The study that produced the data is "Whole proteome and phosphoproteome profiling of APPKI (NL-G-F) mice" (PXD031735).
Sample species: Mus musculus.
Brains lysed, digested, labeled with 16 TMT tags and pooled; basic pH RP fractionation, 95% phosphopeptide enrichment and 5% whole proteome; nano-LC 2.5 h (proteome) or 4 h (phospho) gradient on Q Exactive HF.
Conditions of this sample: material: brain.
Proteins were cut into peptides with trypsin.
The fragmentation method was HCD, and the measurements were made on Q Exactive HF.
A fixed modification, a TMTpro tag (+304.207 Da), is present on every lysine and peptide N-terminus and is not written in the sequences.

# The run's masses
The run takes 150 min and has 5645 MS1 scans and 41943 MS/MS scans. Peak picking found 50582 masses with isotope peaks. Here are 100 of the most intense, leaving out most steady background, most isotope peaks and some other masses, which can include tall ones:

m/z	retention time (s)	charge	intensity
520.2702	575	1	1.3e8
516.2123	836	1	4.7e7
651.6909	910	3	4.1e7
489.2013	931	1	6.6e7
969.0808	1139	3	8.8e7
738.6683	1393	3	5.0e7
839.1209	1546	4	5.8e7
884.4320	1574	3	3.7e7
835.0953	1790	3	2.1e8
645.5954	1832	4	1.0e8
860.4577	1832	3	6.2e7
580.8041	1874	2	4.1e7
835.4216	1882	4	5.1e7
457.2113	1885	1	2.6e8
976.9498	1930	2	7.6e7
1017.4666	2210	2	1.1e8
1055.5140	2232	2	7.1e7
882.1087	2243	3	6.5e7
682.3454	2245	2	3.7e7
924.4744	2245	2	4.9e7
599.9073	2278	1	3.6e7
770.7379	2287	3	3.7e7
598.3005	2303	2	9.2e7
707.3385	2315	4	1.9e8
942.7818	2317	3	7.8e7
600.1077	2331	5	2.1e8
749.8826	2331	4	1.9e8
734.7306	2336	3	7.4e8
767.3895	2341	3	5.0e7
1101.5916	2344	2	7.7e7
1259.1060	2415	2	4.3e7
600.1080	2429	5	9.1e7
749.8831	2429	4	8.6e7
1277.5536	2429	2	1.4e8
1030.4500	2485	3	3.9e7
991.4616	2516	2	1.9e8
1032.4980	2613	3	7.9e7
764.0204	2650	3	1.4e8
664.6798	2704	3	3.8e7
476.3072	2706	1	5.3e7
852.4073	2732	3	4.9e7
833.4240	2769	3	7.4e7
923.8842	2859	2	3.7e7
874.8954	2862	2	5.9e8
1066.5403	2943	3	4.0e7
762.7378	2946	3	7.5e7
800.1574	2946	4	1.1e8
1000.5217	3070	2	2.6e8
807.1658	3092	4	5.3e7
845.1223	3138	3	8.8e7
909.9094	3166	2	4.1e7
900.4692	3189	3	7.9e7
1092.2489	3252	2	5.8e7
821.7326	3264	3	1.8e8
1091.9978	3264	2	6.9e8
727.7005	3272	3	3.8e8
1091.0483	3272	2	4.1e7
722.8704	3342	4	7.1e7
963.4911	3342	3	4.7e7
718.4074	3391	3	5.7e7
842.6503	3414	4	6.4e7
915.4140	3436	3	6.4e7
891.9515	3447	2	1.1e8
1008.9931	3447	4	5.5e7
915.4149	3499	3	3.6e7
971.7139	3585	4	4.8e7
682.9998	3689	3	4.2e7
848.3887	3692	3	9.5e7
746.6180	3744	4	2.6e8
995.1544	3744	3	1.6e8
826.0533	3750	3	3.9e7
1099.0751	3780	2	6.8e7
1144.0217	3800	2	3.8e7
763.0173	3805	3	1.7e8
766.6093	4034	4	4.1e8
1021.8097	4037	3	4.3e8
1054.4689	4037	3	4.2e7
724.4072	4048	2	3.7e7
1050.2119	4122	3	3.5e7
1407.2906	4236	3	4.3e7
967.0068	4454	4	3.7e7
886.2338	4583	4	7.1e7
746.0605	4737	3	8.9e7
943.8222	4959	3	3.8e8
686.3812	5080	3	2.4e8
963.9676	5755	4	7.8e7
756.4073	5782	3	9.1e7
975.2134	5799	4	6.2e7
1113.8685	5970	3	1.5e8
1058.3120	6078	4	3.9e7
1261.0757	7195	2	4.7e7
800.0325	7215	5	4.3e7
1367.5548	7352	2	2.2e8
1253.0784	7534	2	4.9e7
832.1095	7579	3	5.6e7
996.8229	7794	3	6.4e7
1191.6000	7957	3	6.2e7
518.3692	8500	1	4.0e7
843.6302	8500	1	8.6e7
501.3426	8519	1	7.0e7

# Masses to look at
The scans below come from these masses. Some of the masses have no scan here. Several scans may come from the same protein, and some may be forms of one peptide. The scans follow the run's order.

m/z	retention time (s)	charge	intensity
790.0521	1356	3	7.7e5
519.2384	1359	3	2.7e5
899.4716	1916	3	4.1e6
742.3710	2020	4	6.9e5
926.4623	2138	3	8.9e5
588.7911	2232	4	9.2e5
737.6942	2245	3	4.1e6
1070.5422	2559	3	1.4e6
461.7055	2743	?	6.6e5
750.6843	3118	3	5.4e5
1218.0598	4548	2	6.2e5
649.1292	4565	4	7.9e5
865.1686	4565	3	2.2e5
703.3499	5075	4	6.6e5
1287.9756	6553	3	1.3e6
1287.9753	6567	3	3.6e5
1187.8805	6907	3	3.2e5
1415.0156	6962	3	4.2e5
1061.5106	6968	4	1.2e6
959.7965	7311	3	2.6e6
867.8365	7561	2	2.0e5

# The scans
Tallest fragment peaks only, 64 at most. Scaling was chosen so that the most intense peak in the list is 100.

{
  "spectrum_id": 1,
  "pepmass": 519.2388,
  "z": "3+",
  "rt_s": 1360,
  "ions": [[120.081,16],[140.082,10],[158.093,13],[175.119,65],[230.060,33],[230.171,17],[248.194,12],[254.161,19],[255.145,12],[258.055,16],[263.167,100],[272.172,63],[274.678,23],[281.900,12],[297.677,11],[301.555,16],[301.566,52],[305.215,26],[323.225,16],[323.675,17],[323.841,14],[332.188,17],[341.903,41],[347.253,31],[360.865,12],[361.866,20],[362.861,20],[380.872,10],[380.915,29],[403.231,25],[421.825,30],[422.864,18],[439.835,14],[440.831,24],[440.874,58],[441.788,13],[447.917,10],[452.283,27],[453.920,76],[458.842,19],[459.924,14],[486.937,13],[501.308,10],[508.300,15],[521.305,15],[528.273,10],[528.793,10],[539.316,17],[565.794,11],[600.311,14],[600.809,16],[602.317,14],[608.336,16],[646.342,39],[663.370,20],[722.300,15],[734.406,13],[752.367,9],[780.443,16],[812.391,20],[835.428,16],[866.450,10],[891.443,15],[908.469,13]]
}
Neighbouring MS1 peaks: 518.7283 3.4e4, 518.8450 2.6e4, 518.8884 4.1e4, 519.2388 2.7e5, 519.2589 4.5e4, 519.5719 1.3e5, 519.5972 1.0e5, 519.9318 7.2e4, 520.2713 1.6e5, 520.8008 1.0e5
Annotated peaks:
120.081  Imm-F
158.093  y1-17
175.119  y1
254.161  y2-18
255.145  y2-17
263.167  y4^2
272.172  y2
297.677  y5-98^2
305.215  cleaved tag
452.283  b1
508.300  y4-17
521.305  b2-18
539.316  b2
608.336  b3-18
Top hit: FSSAS[Phospho]S[Phospho]PRPR
Conf.: tentative
Other candidates: FSS[Phospho]ASS[Phospho]PRPR, tentative
Same sequence; the site is what is uncertain.
Source protein: NHS-like protein 3 (Nhsl3, A2A7S8)

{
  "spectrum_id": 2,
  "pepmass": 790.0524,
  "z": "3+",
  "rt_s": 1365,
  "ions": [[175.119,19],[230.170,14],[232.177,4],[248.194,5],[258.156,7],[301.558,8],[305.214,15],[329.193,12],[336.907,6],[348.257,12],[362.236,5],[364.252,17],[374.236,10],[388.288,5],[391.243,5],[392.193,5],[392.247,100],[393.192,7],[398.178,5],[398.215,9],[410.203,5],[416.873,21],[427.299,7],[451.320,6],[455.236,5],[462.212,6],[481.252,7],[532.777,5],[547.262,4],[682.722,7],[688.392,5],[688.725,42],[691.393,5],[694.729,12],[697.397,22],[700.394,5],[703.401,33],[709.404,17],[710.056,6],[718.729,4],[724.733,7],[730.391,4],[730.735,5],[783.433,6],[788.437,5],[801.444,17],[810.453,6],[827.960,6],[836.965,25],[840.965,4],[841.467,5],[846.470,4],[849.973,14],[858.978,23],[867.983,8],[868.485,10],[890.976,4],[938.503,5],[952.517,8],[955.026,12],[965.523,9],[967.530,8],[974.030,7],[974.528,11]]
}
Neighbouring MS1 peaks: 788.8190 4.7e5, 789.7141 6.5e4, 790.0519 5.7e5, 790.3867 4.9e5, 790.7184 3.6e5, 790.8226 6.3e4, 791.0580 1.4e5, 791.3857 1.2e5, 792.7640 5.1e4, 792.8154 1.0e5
Annotated peaks:
175.119  y1
258.156  y2-64
305.214  cleaved tag
329.193  y3-64
364.252  a1
392.247  b1
393.192  y3
410.203  int. PPGGT
462.212  y4-98
532.777  b9-98^2
547.262  int. PPGGTH
700.394  b5
783.433  b6-18
801.444  b6
938.503  b7
Top hit: SPPGGTHGS[Phospho]LKTS[Phospho]AM[Oxidation]R
Conf.: fair
Other candidates: SPPGGTHGSLKT[Phospho]S[Phospho]AM[Oxidation]R, speculative; SPPGGTHGS[Phospho]LKT[Phospho]SAM[Oxidation]R, speculative
Same sequence; the site is what is uncertain.
Source protein: Adhesion G protein-coupled receptor L1 (Adgrl1, Q80TR1)

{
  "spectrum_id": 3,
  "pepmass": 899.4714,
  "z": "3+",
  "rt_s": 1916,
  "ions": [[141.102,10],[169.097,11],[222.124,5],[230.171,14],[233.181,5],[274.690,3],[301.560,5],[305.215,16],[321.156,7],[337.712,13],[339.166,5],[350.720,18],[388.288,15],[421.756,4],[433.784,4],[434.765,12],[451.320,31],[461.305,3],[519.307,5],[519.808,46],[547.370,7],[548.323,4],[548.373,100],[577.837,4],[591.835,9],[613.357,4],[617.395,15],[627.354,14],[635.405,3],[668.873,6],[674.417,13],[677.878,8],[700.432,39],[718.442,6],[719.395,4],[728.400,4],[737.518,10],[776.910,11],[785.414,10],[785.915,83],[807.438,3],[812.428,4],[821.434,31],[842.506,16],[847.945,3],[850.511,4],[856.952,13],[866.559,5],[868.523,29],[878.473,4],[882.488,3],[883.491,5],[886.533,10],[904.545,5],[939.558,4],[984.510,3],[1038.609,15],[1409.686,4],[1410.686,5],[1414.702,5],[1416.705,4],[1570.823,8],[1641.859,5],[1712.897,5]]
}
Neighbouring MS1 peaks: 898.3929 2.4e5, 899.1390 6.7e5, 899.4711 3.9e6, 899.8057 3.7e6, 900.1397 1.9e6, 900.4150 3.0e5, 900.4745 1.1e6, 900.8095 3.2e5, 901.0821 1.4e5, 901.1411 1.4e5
Annotated peaks:
141.102  int. AP-28
169.097  int. AP
274.690  y2^2
305.215  cleaved tag
433.784  b2^2
451.320  y1
519.808  b4^2
548.323  b5^2
548.373  y2
591.835  b6^2
617.395  y3-98
627.354  b7^2
668.873  b8-18^2
677.878  b8^2
718.442  y4-98
719.395  b9-18^2
728.400  b9^2
737.518  b1
776.910  b10-18^2
785.915  b10^2
812.428  b11-18^2
821.434  b11^2
847.945  b12-18^2
856.952  b12^2
866.559  b2
886.533  y6-98
984.510  y6
1038.609  b4
1570.823  b10
1641.859  b11
1712.897  b12
Top hit: KEGDGSATTDAAPATS[Phospho]PK
Conf.: fair
Other candidates: KEGDGSATTDAAPAT[Phospho]SPK, speculative
Same sequence; the site is what is uncertain.
Source protein: Neuromodulin (Gap43, P06837)

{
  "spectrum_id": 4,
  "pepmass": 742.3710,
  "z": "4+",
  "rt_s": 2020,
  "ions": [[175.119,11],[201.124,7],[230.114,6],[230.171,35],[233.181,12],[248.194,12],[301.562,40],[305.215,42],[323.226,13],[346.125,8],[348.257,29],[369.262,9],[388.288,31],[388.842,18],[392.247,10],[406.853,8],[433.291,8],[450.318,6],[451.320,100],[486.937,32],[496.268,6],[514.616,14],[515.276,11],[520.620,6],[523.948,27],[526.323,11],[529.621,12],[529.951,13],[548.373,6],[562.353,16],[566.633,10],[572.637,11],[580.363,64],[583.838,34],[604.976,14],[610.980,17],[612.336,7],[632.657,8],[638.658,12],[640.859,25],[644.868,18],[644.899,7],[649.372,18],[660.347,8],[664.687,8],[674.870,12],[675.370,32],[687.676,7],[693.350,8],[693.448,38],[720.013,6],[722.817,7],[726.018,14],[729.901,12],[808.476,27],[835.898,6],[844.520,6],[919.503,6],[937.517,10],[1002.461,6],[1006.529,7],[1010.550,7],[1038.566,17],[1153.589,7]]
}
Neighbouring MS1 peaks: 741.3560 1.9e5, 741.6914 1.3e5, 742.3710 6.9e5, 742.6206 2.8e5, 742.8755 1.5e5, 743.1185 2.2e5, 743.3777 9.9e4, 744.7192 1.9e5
Annotated peaks:
305.215  cleaved tag
346.125  int. DTE
369.262  b1^2
433.291  b2^2
451.320  y1
526.323  b4^2
562.353  y2-18
580.363  y2
583.838  b5^2
640.859  b6^2
675.370  b7-98^2
693.448  y3
808.476  y4
919.503  y5-18
937.517  y5
1002.461  y15-98^2
1038.566  y6
1153.589  y7
Top hit: KQGEDNS[Phospho]HTQDTEDLEK
Conf.: good
Other candidates: nothing close
Source protein: Protein LYRIC (Mtdh, Q80WJ7)

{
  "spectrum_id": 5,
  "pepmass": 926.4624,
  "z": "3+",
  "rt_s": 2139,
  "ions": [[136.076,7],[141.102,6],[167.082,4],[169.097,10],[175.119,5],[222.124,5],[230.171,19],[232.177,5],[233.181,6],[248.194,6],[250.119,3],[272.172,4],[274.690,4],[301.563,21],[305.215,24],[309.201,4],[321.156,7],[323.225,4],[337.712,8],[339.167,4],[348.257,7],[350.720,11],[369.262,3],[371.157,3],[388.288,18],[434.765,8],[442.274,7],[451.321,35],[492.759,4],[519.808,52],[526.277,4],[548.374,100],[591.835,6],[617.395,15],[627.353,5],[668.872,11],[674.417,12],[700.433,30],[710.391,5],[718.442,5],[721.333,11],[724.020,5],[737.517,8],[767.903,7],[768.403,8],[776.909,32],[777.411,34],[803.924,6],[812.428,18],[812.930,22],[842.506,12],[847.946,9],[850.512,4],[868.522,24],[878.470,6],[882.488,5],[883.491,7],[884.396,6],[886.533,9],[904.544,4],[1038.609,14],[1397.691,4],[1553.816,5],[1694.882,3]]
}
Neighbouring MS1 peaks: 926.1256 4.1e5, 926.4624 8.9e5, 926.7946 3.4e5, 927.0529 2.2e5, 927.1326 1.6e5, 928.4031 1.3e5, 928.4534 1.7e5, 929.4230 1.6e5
Annotated peaks:
141.102  int. AP-28
169.097  int. AP
274.690  y2^2
305.215  cleaved tag
309.201  y3-98^2
369.262  b1^2
451.321  y1
492.759  y6^2
519.808  b4^2
548.374  y2
591.835  b6^2
617.395  y3-98
627.353  b7^2
668.872  b8-98^2
718.442  y4-98
737.517  b1
776.909  b10-98^2
777.411  b10-98^2 13C
812.428  b11-98^2
812.930  b11-98^2 13C
847.946  b12-98^2
886.533  y6-98
1038.609  b4
1694.882  b12-98
Top hit: KEGDGSAT[Phospho]TDAAPATS[Phospho]PK isolated at M+1
Conf.: fair
Other candidates: KEGDGSATT[Phospho]DAAPATS[Phospho]PK isolated at M+1, speculative
Same sequence; the site is what is uncertain.
Source protein: Neuromodulin (Gap43, P06837), if the peptide is right

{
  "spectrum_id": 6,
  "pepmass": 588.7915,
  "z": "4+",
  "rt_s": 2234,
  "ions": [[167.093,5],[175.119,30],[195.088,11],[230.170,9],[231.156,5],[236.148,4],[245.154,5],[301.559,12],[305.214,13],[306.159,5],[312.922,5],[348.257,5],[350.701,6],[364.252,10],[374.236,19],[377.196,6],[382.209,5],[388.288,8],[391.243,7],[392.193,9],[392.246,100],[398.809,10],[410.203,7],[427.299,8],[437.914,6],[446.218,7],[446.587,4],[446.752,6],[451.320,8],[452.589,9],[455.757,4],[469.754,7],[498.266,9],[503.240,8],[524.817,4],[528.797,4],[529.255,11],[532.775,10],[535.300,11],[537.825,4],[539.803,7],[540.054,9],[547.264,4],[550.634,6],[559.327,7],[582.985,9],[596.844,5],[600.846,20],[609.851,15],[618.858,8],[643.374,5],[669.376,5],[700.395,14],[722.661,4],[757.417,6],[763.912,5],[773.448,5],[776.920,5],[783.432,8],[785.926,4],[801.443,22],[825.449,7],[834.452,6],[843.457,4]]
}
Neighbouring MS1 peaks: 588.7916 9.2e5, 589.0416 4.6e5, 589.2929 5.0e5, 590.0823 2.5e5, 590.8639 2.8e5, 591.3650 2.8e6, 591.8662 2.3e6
Annotated peaks:
175.119  y1
305.214  cleaved tag
306.159  y2
364.252  a1
377.196  y3
392.246  b1
410.203  int. PPGGT
446.218  y4-98
469.754  b7^2
498.266  b8^2
532.775  b9-98^2
547.264  y5-98
643.374  b4
700.395  b5
773.448  a6
783.432  b6-18
801.443  b6
Top hit: SPPGGTHGS[Phospho]LKTS[Phospho]AMR
Conf.: fair
Other candidates: SPPGGTHGS[Phospho]LKT[Phospho]SAMR, speculative
Same sequence; the site is what is uncertain.
Source protein: Adhesion G protein-coupled receptor L1 (Adgrl1, Q80TR1)

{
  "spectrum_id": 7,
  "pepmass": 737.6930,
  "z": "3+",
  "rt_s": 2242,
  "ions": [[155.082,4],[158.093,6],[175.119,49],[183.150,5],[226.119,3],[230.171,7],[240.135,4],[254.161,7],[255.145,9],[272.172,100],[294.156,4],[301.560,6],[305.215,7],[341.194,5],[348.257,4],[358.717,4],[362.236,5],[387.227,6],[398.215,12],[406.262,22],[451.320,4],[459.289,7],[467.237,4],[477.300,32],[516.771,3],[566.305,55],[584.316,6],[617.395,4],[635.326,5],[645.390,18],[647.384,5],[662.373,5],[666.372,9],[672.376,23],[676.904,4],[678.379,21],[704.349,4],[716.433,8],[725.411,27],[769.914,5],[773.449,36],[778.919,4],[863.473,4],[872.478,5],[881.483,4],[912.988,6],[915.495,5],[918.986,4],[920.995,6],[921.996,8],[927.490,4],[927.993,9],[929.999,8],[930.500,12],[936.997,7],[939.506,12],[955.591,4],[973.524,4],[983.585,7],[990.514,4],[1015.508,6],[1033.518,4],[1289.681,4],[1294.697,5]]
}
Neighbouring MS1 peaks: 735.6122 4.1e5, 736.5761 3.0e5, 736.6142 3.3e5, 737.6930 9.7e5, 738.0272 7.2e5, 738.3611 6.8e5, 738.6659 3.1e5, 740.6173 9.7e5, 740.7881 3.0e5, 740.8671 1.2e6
Annotated peaks:
155.082  int. GP
158.093  y1-17
175.119  y1
226.119  int. AGP
240.135  int. APA
254.161  y2-18
255.145  y2-17
272.172  y2
305.215  cleaved tag
341.194  y3-98
398.215  y4-98
406.262  b1
459.289  b2-18
477.300  b2
566.305  y6-98
617.395  a4
645.390  b4
647.384  b11^2
716.433  b5
725.411  b13-98^2
773.449  b6
955.591  a8
983.585  b8
Top hit: TAPAAGPLPGRSS[Phospho]PAGS[Phospho]PR
Conf.: good
Other candidates: TAPAAGPLPGRS[Phospho]SPAGS[Phospho]PR, speculative
Same sequence; the site is what is uncertain.
Source protein: Serine/threonine-protein kinase PAK 6 (Pak6, Q3ULB5)

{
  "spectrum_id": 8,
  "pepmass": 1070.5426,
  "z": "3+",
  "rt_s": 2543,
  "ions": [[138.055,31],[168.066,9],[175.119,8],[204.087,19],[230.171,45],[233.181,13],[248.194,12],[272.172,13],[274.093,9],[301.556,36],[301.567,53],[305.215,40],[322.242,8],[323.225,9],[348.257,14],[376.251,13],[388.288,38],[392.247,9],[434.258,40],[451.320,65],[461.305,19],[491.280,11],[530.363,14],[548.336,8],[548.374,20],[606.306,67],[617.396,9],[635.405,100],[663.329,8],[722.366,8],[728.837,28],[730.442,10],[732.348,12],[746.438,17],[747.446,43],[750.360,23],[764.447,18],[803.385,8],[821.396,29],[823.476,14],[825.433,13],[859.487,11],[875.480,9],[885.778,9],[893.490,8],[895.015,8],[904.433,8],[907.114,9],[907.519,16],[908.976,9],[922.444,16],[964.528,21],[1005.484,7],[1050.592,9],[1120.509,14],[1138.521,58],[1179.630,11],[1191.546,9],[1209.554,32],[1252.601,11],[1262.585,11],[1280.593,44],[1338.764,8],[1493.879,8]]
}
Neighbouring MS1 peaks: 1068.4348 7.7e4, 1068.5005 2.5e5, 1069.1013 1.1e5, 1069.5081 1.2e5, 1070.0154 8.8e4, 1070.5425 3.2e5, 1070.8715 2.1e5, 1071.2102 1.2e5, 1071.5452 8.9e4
Annotated peaks:
305.215  cleaved tag
434.258  b1
451.320  y1
491.280  b2
530.363  int. PK
606.306  b3
617.396  y3-18
635.405  y3
663.329  b4
722.366  a5
730.442  int. PKAE
732.348  b5-18
746.438  y4-18
747.446  y8^2
750.360  b5
764.447  y4
803.385  b6-18
821.396  b6
859.487  int. PKAEE
875.480  y5-18
893.490  y5
904.433  b7-18
907.114  y21^3
922.444  b7
964.528  y6
1005.484  b8-18
1120.509  b9-18
1138.521  b9
1191.546  b10-18
1209.554  b10
1252.601  a11
1262.585  b11-18
1280.593  b11
1493.879  y8
Top hit: EGDGSATTDAAPATS[Phospho]PKAEEPSK
Conf.: good
Other candidates: EGDGSATTDAAPAT[Phospho]SPKAEEPSK, speculative
Same sequence; the site is what is uncertain.
Source protein: Neuromodulin (Gap43, P06837)

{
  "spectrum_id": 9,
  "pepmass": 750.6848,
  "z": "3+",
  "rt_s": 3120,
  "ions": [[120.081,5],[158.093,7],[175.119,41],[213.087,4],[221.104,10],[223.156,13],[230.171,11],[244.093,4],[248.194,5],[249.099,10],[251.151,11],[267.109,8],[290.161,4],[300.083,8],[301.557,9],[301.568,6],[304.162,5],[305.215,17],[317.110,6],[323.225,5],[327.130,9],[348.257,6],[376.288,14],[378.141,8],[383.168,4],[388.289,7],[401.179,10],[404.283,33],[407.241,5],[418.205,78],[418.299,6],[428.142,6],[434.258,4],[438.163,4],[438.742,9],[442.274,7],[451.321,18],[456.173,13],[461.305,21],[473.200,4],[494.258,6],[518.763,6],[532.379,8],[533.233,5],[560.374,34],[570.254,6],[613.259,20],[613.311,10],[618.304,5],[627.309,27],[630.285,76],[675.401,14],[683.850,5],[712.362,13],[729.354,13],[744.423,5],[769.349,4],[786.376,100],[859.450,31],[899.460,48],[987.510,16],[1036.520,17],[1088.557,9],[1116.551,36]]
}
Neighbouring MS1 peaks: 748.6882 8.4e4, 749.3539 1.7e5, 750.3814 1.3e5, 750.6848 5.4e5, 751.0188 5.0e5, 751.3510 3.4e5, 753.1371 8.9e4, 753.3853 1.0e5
Annotated peaks:
158.093  y1-17
175.119  y1
213.087  int. PD
223.156  int. HL-28
244.093  int. DQ
249.099  int. EH-18
251.151  int. HL
267.109  int. EH
304.162  y2
305.215  cleaved tag
327.130  int. PDN
376.288  a1
401.179  y3-17
404.283  b1
407.241  int. HLGV
418.205  y3
456.173  int. PDNE
461.305  b2
518.763  y9^2
532.379  a3
533.233  y4
560.374  b3
613.259  y5-17
627.309  b9-98^2
630.285  y5
675.401  b4
683.850  b10-98^2
712.362  b11-98^2
729.354  y6
744.423  b5-98
769.349  y7-17
786.376  y7
859.450  b6-98
899.460  y8
987.510  b7-98
1036.520  y9
1116.551  b8-98
Top hit: VGVDS[Phospho]DQEHLGVPDNER
Conf.: firm
Other candidates: nothing close
Source protein: Sodium/hydrogen exchanger 6 (Slc9a6, A1L3P4)

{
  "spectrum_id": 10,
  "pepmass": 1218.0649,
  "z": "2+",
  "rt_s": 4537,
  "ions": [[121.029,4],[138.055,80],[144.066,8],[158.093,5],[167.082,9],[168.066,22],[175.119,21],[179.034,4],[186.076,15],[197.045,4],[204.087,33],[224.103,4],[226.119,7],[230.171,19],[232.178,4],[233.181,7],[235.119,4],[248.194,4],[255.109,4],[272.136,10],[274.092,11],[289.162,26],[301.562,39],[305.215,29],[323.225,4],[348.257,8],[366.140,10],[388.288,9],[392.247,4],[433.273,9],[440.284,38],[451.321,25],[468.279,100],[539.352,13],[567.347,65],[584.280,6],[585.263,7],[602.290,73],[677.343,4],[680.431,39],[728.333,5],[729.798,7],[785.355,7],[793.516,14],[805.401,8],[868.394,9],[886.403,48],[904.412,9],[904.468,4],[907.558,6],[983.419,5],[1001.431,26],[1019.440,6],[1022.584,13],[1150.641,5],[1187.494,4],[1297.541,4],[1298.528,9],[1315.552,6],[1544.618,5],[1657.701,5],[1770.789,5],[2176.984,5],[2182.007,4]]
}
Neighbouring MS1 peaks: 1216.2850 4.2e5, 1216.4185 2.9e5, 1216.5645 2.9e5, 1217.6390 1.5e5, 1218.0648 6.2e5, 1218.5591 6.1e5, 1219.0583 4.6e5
Annotated peaks:
158.093  y1-17
175.119  y1
272.136  y2-17
289.162  y2
305.215  cleaved tag
440.284  a1
468.279  b1
539.352  a2
567.347  b2
584.280  y5-18
585.263  y5-17
602.290  y5
680.431  b3
728.333  y7-98
785.355  y8-98
793.516  b4
886.403  y9-98
907.558  b5
1001.431  y10-98
1022.584  b6
1150.641  b7
1187.494  y12-98
1315.552  y13-98
1544.618  y15-98
1657.701  y16-98
1770.789  y17-98
Top hit: YVLLNDQADDTGGS[Phospho]PSENR
Conf.: good
Other candidates: nothing close
Source protein: DCC-interacting protein 13-beta (Appl2, Q8K3G9)

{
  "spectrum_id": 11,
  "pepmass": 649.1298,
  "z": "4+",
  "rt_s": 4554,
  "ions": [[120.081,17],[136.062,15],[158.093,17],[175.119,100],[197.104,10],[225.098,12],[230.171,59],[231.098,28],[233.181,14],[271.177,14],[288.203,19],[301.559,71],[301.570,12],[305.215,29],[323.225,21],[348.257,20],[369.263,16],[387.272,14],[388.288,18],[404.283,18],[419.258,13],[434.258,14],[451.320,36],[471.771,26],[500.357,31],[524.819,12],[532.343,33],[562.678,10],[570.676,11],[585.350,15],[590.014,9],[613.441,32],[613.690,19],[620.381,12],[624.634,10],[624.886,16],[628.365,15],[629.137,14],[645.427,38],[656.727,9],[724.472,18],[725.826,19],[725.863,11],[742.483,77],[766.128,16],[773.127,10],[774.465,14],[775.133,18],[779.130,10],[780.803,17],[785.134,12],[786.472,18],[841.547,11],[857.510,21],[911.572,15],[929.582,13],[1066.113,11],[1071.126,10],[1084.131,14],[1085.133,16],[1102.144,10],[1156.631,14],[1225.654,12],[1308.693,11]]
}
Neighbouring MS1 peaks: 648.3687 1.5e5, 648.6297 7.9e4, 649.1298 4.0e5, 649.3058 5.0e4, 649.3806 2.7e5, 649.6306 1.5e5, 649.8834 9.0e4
Annotated peaks:
158.093  y1-17
175.119  y1
271.177  y2-17
288.203  y2
305.215  cleaved tag
369.263  b1^2
387.272  y3
500.357  y4
613.441  y5
624.634  prec-98^4
624.886  prec-98^4 13C
724.472  y6-18
742.483  y6
857.510  y7
1156.631  y10
1225.654  y11-98
Top hit: KKTS[Phospho]GNQDEILVIR
Conf.: good
Other candidates: KKT[Phospho]SGNQDEILVIR, speculative
Same sequence; the site is what is uncertain.
Source protein: Dynamin-1 (Dnm1, P39053)

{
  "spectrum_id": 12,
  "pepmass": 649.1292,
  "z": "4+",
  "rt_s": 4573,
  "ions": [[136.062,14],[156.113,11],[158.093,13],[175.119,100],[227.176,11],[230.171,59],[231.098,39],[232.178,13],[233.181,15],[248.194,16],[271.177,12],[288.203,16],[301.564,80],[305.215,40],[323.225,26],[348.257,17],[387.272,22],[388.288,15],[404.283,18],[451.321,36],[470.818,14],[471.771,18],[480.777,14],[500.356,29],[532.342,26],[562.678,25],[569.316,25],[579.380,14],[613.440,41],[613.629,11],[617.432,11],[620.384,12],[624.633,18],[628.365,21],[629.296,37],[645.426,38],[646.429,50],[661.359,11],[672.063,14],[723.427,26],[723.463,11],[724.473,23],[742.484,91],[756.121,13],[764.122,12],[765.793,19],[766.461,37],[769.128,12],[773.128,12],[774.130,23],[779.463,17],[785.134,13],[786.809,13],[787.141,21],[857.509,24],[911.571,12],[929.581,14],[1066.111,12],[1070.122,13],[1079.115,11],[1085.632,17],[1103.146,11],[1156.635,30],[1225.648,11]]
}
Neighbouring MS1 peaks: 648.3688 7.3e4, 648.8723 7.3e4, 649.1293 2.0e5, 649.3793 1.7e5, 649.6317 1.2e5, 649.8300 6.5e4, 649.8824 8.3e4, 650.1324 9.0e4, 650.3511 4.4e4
The same precursor as scan 11 and at about the same time. Recurring here: scan 11's y1, y2, y3, y4, y5, y6, y7 and y10.
Annotated peaks:
158.093  y1-17
175.119  y1
271.177  y2-17
288.203  y2
305.215  cleaved tag
387.272  y3
500.356  y4
613.440  y5
624.633  prec-98^4
724.473  y6-18
742.484  y6
857.509  y7
1156.635  y10
1225.648  y11-98
Top hit: KKTS[Phospho]GNQDEILVIR
Conf.: good
Other candidates: KKT[Phospho]SGNQDEILVIR, speculative
Same sequence; the site is what is uncertain.
Source protein: Dynamin-1 (Dnm1, P39053)

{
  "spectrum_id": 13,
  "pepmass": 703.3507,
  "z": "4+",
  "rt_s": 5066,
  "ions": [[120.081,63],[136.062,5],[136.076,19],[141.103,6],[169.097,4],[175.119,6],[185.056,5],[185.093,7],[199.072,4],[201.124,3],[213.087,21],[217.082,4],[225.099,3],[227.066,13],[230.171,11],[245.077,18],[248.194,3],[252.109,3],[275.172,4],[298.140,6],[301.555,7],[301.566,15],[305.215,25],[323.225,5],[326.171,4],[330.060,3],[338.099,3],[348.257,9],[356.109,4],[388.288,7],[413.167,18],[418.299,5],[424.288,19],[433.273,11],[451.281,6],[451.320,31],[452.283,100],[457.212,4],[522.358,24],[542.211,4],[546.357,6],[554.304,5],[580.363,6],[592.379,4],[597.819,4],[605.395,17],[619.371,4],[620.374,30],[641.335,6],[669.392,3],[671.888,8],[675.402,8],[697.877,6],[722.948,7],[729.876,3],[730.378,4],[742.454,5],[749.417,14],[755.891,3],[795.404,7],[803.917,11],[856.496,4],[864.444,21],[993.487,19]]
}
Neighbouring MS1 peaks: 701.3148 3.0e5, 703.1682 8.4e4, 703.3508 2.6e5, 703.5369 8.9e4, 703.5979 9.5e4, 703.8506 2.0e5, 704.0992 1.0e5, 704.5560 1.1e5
Annotated peaks:
120.081  Imm-F
141.103  int. PA-28
169.097  int. PA
185.093  int. PD-28
201.124  int. LS
213.087  int. PD
217.082  int. ED-28
225.099  int. SH
227.066  int. ED-18
245.077  int. ED
252.109  int. HN
298.140  int. PAE
305.215  cleaved tag
326.171  int. PDL
413.167  int. PAED
424.288  a1
451.320  y1
452.283  b1
522.358  y2
542.211  int. PAEDE
592.379  a3
605.395  y3-64
620.374  b3
669.392  y3
697.877  y10-64^2
729.876  y10^2
730.378  y10^2 13C
742.454  y4-64
749.417  b4
856.496  y5-64
864.444  b5
993.487  b6
Top hit: FPAEDEFPDLSSHNNHM[Oxidation]AK
Conf.: firm
Other candidates: nothing close
Source protein: Creatine kinase B-type (Ckb, Q04447)

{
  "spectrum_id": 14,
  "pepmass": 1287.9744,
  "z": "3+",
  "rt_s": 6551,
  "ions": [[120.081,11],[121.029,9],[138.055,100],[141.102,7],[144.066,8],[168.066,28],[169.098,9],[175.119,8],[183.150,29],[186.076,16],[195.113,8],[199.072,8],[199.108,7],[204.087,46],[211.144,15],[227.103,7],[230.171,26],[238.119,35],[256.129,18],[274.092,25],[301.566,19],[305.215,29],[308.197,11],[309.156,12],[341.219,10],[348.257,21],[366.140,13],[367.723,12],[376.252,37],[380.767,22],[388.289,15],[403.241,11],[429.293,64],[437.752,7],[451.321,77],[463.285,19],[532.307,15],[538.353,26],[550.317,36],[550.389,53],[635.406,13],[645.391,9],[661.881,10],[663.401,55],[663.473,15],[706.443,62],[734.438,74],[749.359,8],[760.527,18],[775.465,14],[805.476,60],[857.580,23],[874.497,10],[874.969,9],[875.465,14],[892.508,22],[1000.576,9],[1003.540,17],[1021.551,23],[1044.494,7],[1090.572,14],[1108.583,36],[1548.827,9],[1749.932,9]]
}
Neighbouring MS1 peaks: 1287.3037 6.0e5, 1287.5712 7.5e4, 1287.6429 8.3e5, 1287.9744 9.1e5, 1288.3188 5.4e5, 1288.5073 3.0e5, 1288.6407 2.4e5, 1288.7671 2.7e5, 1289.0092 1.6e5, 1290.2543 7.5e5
Annotated peaks:
141.102  int. PA-28
169.098  int. PA
183.150  int. LP-28
199.108  int. PT
211.144  int. LP
227.103  int. PE
238.119  int. SPA-18
256.129  int. SPA
305.215  cleaved tag
348.257  a1
376.252  b1
451.321  y1
463.285  b2
532.307  b3-18
538.353  y2
550.317  b3
635.406  a4
645.391  b4-18
663.401  b4
706.443  y4
734.438  b5
775.465  y5-98
805.476  b6
874.497  b7-18
892.508  b7
1000.576  y7-98
1003.540  b8-18
1021.551  b8
1090.572  b9-18
1108.583  b9
Top hit: ASSLAASESPASALPTGIPEAEPRS[Phospho]PQS[Phospho]PASK isolated at M+2
Conf.: fair
Other candidates: ASSLAASESPAS[Phospho]ALPTGIPEAEPRSPQS[Phospho]PASK isolated at M+2, speculative; ASSLAASESPASALPT[Phospho]GIPEAEPRSPQS[Phospho]PASK isolated at M+2, speculative
Same sequence; the site is what is uncertain.
Source protein: NHS-like protein 3 (Nhsl3, A2A7S8)

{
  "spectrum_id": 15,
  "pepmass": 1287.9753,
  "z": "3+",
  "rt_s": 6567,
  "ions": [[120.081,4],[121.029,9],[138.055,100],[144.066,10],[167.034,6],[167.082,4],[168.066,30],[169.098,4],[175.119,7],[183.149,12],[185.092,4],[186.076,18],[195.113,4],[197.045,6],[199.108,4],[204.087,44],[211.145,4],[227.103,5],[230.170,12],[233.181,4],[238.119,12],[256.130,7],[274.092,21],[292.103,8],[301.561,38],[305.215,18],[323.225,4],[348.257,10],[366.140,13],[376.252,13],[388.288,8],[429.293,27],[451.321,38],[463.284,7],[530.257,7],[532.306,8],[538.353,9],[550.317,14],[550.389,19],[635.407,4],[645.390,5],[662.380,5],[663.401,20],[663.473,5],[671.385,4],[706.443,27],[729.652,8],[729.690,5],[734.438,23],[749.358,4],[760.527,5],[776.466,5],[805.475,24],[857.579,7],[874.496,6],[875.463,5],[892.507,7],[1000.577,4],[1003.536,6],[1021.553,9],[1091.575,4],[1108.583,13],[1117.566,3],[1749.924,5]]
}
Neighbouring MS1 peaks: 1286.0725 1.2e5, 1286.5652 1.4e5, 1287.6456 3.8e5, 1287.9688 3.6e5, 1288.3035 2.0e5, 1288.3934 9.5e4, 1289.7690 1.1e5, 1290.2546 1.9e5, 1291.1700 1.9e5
Annotated peaks:
238.119  int. SPA-18
256.130  int. SPA
305.215  cleaved tag
348.257  a1
376.252  b1
451.321  y1
463.284  b2
532.306  b3-18
538.353  y2
550.317  b3
635.407  a4
645.390  b4-18
663.401  b4
706.443  y4
734.438  b5
805.475  b6
874.496  b7-18
892.507  b7
1000.577  y7-98
1003.536  b8-18
1021.553  b8
1108.583  b9
Top hit: ASSLAASESPASALPTGIPEAEPRS[Phospho]PQS[Phospho]PASK isolated at M+2
Conf.: fair
Other candidates: ASSLAASESPAS[Phospho]ALPTGIPEAEPRSPQS[Phospho]PASK isolated at M+2, speculative; ASSLAASESPASALPT[Phospho]GIPEAEPRSPQS[Phospho]PASK isolated at M+2, speculative
Same sequence; the site is what is uncertain.
Source protein: NHS-like protein 3 (Nhsl3, A2A7S8), if the peptide is right

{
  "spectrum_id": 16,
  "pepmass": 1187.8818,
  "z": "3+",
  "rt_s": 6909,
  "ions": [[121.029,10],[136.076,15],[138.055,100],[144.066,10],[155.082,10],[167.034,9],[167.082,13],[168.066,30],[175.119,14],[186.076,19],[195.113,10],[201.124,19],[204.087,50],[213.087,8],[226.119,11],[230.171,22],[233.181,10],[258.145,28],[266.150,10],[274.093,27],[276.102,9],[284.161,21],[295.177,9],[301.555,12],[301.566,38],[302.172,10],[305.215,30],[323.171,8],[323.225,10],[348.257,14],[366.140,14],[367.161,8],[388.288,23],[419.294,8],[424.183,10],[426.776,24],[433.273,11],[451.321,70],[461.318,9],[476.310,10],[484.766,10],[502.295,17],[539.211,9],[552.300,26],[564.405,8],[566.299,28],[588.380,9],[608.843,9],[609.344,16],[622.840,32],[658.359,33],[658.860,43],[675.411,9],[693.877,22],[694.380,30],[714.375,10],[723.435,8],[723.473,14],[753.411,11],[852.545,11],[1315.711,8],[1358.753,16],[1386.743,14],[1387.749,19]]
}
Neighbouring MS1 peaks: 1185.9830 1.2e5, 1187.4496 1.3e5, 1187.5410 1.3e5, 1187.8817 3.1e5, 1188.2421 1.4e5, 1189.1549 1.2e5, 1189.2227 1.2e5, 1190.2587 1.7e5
Annotated peaks:
136.076  Imm-Y
201.124  y2-98
302.172  y3-98
305.215  cleaved tag
461.318  b1
484.766  b6^2
566.299  b7^2
622.840  b8^2
658.359  b9^2
658.860  b9^2 13C
693.877  b10^2
694.380  b10^2 13C
1315.711  b9
1358.753  a10
1386.743  b10
1387.749  b10 13C
Top hit: RPSHEGYLAAPS[Phospho]LEGPGPDGDGQM[Oxidation]QLVTS[Phospho]L isolated at M+2
Conf.: fair
Other candidates: RPSHEGYLAAPSLEGPGPDGDGQM[Oxidation]QLVT[Phospho]S[Phospho]L isolated at M+2, speculative; RPSHEGYLAAPS[Phospho]LEGPGPDGDGQM[Oxidation]QLVT[Phospho]SL isolated at M+2, speculative
Same sequence; the site is what is uncertain.
Source protein: Adhesion G protein-coupled receptor L1 (Adgrl1, Q80TR1)

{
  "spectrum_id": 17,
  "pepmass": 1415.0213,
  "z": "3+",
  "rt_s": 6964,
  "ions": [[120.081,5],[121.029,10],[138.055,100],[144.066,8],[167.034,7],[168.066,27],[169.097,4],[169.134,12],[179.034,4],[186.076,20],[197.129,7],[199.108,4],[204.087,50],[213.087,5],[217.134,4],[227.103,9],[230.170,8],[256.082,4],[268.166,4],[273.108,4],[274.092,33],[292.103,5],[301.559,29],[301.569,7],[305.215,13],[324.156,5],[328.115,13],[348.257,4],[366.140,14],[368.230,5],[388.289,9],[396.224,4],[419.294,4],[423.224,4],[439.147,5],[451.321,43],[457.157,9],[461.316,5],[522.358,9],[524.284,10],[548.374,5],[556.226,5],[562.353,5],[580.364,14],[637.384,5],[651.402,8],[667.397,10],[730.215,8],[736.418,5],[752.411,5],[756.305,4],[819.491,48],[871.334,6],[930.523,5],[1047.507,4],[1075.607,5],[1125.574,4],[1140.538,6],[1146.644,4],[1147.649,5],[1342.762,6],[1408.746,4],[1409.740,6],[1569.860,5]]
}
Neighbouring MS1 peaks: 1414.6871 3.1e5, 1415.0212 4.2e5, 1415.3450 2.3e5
Annotated peaks:
268.166  int. PVA
305.215  cleaved tag
324.156  int. PEP
328.115  int. PDD
396.224  int. PVAGA
423.224  int. VPEP
451.321  y1
457.157  int. PDDE
461.316  b1
524.284  int. PVAGAQ
556.226  int. PDDEV
562.353  y2-18
580.364  y2
651.402  y3
667.397  b3-98
819.491  y5
930.523  y6-17
1075.607  y8
1146.644  y9
1147.649  y9 13C
1342.762  y11
Top hit: RHS[Phospho]SSGS[Phospho]LAWAPDDEVEADVVPEPVAGAQPAAEK isolated at M+2
Conf.: speculative
Other candidates: RHS[Phospho]SS[Phospho]GSLAWAPDDEVEADVVPEPVAGAQPAAEK isolated at M+2, speculative; RHS[Phospho]S[Phospho]SGSLAWAPDDEVEADVVPEPVAGAQPAAEK isolated at M+2, speculative; RHSSS[Phospho]GS[Phospho]LAWAPDDEVEADVVPEPVAGAQPAAEK isolated at M+2, speculative
Same sequence; the site is what is uncertain.
Source protein: Arf-GAP with GTPase, ANK repeat and PH domain-containing protein 1 (Agap1, E9Q3K3), if the peptide is right

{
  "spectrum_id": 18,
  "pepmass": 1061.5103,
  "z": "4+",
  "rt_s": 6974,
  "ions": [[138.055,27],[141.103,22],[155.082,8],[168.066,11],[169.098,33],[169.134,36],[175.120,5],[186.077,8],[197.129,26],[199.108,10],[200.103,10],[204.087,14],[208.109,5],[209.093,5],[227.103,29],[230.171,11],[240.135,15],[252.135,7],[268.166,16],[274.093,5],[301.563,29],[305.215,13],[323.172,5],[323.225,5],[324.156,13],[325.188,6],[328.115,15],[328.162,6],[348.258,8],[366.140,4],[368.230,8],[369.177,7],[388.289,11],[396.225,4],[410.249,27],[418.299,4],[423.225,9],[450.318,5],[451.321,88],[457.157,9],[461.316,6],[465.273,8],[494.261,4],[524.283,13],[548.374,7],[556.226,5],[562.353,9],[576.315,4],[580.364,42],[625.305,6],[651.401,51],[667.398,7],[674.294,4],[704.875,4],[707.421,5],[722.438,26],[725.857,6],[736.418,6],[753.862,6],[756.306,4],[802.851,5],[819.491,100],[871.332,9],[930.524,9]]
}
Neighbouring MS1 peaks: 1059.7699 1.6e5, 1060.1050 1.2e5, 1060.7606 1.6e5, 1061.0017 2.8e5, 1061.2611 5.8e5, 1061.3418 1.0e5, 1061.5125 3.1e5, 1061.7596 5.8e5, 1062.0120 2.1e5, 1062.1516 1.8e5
Annotated peaks:
141.103  int. AP-28
169.098  int. AP
169.134  int. VP-28
197.129  int. VP
199.108  int. PE-28
200.103  int. AQ
209.093  int. PE-18
227.103  int. PE
240.135  int. PAA
268.166  int. PVA
305.215  cleaved tag
324.156  int. PEP
325.188  int. PVAG
328.115  int. PDD
328.162  int. AGAQ
369.177  int. PAAE
396.225  int. PVAGA
410.249  y5^2
423.225  int. VPEP
451.321  y1
457.157  int. PDDE
461.316  b1
465.273  y6-18^2
494.261  int. PEPVA
524.283  int. PVAGAQ
556.226  int. PDDEV
562.353  y2-18
580.364  y2
625.305  b9-98^2
651.401  y3
667.398  b3-98
674.294  b9^2
722.438  y4
753.862  b11-98^2
802.851  b11^2
819.491  y5
930.524  y6-17
Top hit: RHS[Phospho]SSGS[Phospho]LAWAPDDEVEADVVPEPVAGAQPAAEK isolated at M+2
Conf.: speculative
Other candidates: RHS[Phospho]SS[Phospho]GSLAWAPDDEVEADVVPEPVAGAQPAAEK isolated at M+2, speculative; RHSSS[Phospho]GS[Phospho]LAWAPDDEVEADVVPEPVAGAQPAAEK isolated at M+2, speculative; RHS[Phospho]S[Phospho]SGSLAWAPDDEVEADVVPEPVAGAQPAAEK isolated at M+2, speculative
Same sequence; the site is what is uncertain.
Source protein: Arf-GAP with GTPase, ANK repeat and PH domain-containing protein 1 (Agap1, E9Q3K3), if the peptide is right

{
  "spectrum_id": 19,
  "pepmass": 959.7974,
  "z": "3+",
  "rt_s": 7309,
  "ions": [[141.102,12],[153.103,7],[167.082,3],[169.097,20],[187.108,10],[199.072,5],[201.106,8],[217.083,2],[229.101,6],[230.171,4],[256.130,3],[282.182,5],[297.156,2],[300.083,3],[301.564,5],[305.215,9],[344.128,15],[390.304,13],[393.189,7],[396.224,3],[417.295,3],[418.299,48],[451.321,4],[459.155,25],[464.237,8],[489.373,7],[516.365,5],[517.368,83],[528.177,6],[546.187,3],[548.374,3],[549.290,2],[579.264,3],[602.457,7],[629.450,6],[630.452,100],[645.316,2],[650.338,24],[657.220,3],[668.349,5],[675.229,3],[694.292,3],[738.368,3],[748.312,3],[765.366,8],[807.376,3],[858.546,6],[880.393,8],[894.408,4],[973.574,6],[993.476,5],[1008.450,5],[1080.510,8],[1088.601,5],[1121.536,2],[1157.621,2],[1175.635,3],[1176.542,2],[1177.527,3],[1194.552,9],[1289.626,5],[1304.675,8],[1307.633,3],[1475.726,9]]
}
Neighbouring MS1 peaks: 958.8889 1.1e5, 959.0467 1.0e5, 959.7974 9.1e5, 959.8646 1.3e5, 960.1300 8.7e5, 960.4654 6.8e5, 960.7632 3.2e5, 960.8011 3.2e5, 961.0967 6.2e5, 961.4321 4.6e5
Annotated peaks:
169.097  y2-18
187.108  y2
199.072  int. SE-18
201.106  int. PM-28
217.083  int. SE
229.101  int. PM
256.130  y3-98
282.182  int. PAL
305.215  cleaved tag
344.128  int. PMD
390.304  a1
393.189  y4-98
396.224  int. PALN
418.299  b1
459.155  int. PMDD
489.373  a2
517.368  b2
546.187  int. PMDDS
549.290  y5-98
602.457  a3
630.452  b3
650.338  y6-98
675.229  int. PMDDSE
738.368  y14-98^2
748.312  y6
765.366  y7-98
858.546  b5
880.393  y8-98
973.574  b6
993.476  y9-98
1080.510  y10-98
1088.601  b7
1157.621  b8-18
1175.635  b8
1194.552  y11-98
1304.675  b9
1307.633  y12-98
1475.726  y14-98
Top hit: LVLPMDDSEPALNSLDDTRHS[Phospho]PA
Conf.: firm
Other candidates: nothing close
Source protein: Sodium/hydrogen exchanger 6 (Slc9a6, A1L3P4)

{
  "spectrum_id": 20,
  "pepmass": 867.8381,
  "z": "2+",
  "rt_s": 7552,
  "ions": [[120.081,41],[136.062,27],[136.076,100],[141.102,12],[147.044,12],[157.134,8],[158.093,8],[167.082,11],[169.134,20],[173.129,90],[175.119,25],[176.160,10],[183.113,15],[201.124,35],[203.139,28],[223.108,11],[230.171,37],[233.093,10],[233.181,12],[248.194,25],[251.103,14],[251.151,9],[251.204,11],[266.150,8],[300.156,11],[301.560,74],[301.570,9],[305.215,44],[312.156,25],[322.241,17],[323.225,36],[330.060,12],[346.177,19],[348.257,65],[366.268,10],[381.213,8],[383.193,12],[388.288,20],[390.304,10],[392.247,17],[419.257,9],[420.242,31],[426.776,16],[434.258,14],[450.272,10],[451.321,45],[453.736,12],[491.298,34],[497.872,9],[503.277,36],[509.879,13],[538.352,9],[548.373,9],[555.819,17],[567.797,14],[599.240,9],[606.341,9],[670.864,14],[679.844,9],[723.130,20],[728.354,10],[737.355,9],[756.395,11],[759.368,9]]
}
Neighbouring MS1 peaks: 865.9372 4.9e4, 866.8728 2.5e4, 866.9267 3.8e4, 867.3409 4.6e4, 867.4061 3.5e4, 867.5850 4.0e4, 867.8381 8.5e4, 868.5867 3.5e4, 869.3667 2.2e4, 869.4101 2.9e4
Annotated peaks: -
Top hit: not identified

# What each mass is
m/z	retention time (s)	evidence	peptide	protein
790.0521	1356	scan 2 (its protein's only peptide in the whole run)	SPPGGTHGS[Phospho]LKTS[Phospho]AM[Oxidation]R (site uncertain)	Adgrl1 (rests on one peptide)
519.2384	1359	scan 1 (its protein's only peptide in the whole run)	FSSAS[Phospho]S[Phospho]PRPR (site uncertain)	Nhsl3 (rests on one peptide)
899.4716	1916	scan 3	KEGDGSATTDAAPATS[Phospho]PK (site uncertain)	Gap43
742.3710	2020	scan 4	KQGEDNS[Phospho]HTQDTEDLEK	Mtdh
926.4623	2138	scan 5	KEGDGSAT[Phospho]TDAAPATS[Phospho]PK isolated at M+1 (uncertain)	Gap43, if the peptide is right
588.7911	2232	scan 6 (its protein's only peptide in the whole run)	SPPGGTHGS[Phospho]LKTS[Phospho]AMR (site uncertain)	Adgrl1 (rests on one peptide)
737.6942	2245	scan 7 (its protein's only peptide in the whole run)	TAPAAGPLPGRSS[Phospho]PAGS[Phospho]PR (site uncertain)	Pak6 (rests on one peptide)
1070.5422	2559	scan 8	EGDGSATTDAAPATS[Phospho]PKAEEPSK (site uncertain)	Gap43
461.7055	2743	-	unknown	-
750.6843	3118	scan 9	VGVDS[Phospho]DQEHLGVPDNER	Slc9a6
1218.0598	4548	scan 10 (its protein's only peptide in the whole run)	YVLLNDQADDTGGS[Phospho]PSENR	Appl2 (rests on one peptide)
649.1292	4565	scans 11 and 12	KKTS[Phospho]GNQDEILVIR (site uncertain)	Dnm1
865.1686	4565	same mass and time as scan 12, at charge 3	KKTS[Phospho]GNQDEILVIR (site uncertain)	Dnm1
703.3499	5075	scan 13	FPAEDEFPDLSSHNNHM[Oxidation]AK	Ckb
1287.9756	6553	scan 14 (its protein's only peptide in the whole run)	ASSLAASESPASALPTGIPEAEPRS[Phospho]PQS[Phospho]PASK isolated at M+2 (site uncertain)	Nhsl3 (rests on one peptide)
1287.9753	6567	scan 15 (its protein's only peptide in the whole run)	ASSLAASESPASALPTGIPEAEPRS[Phospho]PQS[Phospho]PASK isolated at M+2 (uncertain)	Nhsl3, if the peptide is right (rests on one peptide)
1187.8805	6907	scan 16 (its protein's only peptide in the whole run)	RPSHEGYLAAPS[Phospho]LEGPGPDGDGQM[Oxidation]QLVTS[Phospho]L isolated at M+2 (site uncertain)	Adgrl1 (rests on one peptide)
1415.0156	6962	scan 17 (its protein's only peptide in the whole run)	RHS[Phospho]SSGS[Phospho]LAWAPDDEVEADVVPEPVAGAQPAAEK isolated at M+2 (only a guess)	Agap1, if the peptide is right (rests on one peptide)
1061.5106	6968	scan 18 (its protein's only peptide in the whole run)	RHS[Phospho]SSGS[Phospho]LAWAPDDEVEADVVPEPVAGAQPAAEK isolated at M+2 (only a guess)	Agap1, if the peptide is right (rests on one peptide)
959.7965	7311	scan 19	LVLPMDDSEPALNSLDDTRHS[Phospho]PA	Slc9a6
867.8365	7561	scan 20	unknown	-

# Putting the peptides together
- Scans 1 and 14: 2 peptides of NHS-like protein 3 (Nhsl3, A2A7S8). These scans cover residues 335-344 and 859-890 of its 1013 residues. Scan 15 may belong here too.
- Scans 2, 6 and 16: 2 peptides of Adhesion G protein-coupled receptor L1 (Adgrl1, Q80TR1). These scans cover residues 1115-1130 and 1437-1466 of its 1466 residues.
- Scans 3 and 8: 2 peptides of Neuromodulin (Gap43, P06837). These scans cover residues 81-104 of its 227 residues. Scan 5 may belong here too.
- Scans 9 and 19: 2 peptides of Sodium/hydrogen exchanger 6 (Slc9a6, A1L3P4). These scans cover residues 541-557 and 680-702 of its 702 residues.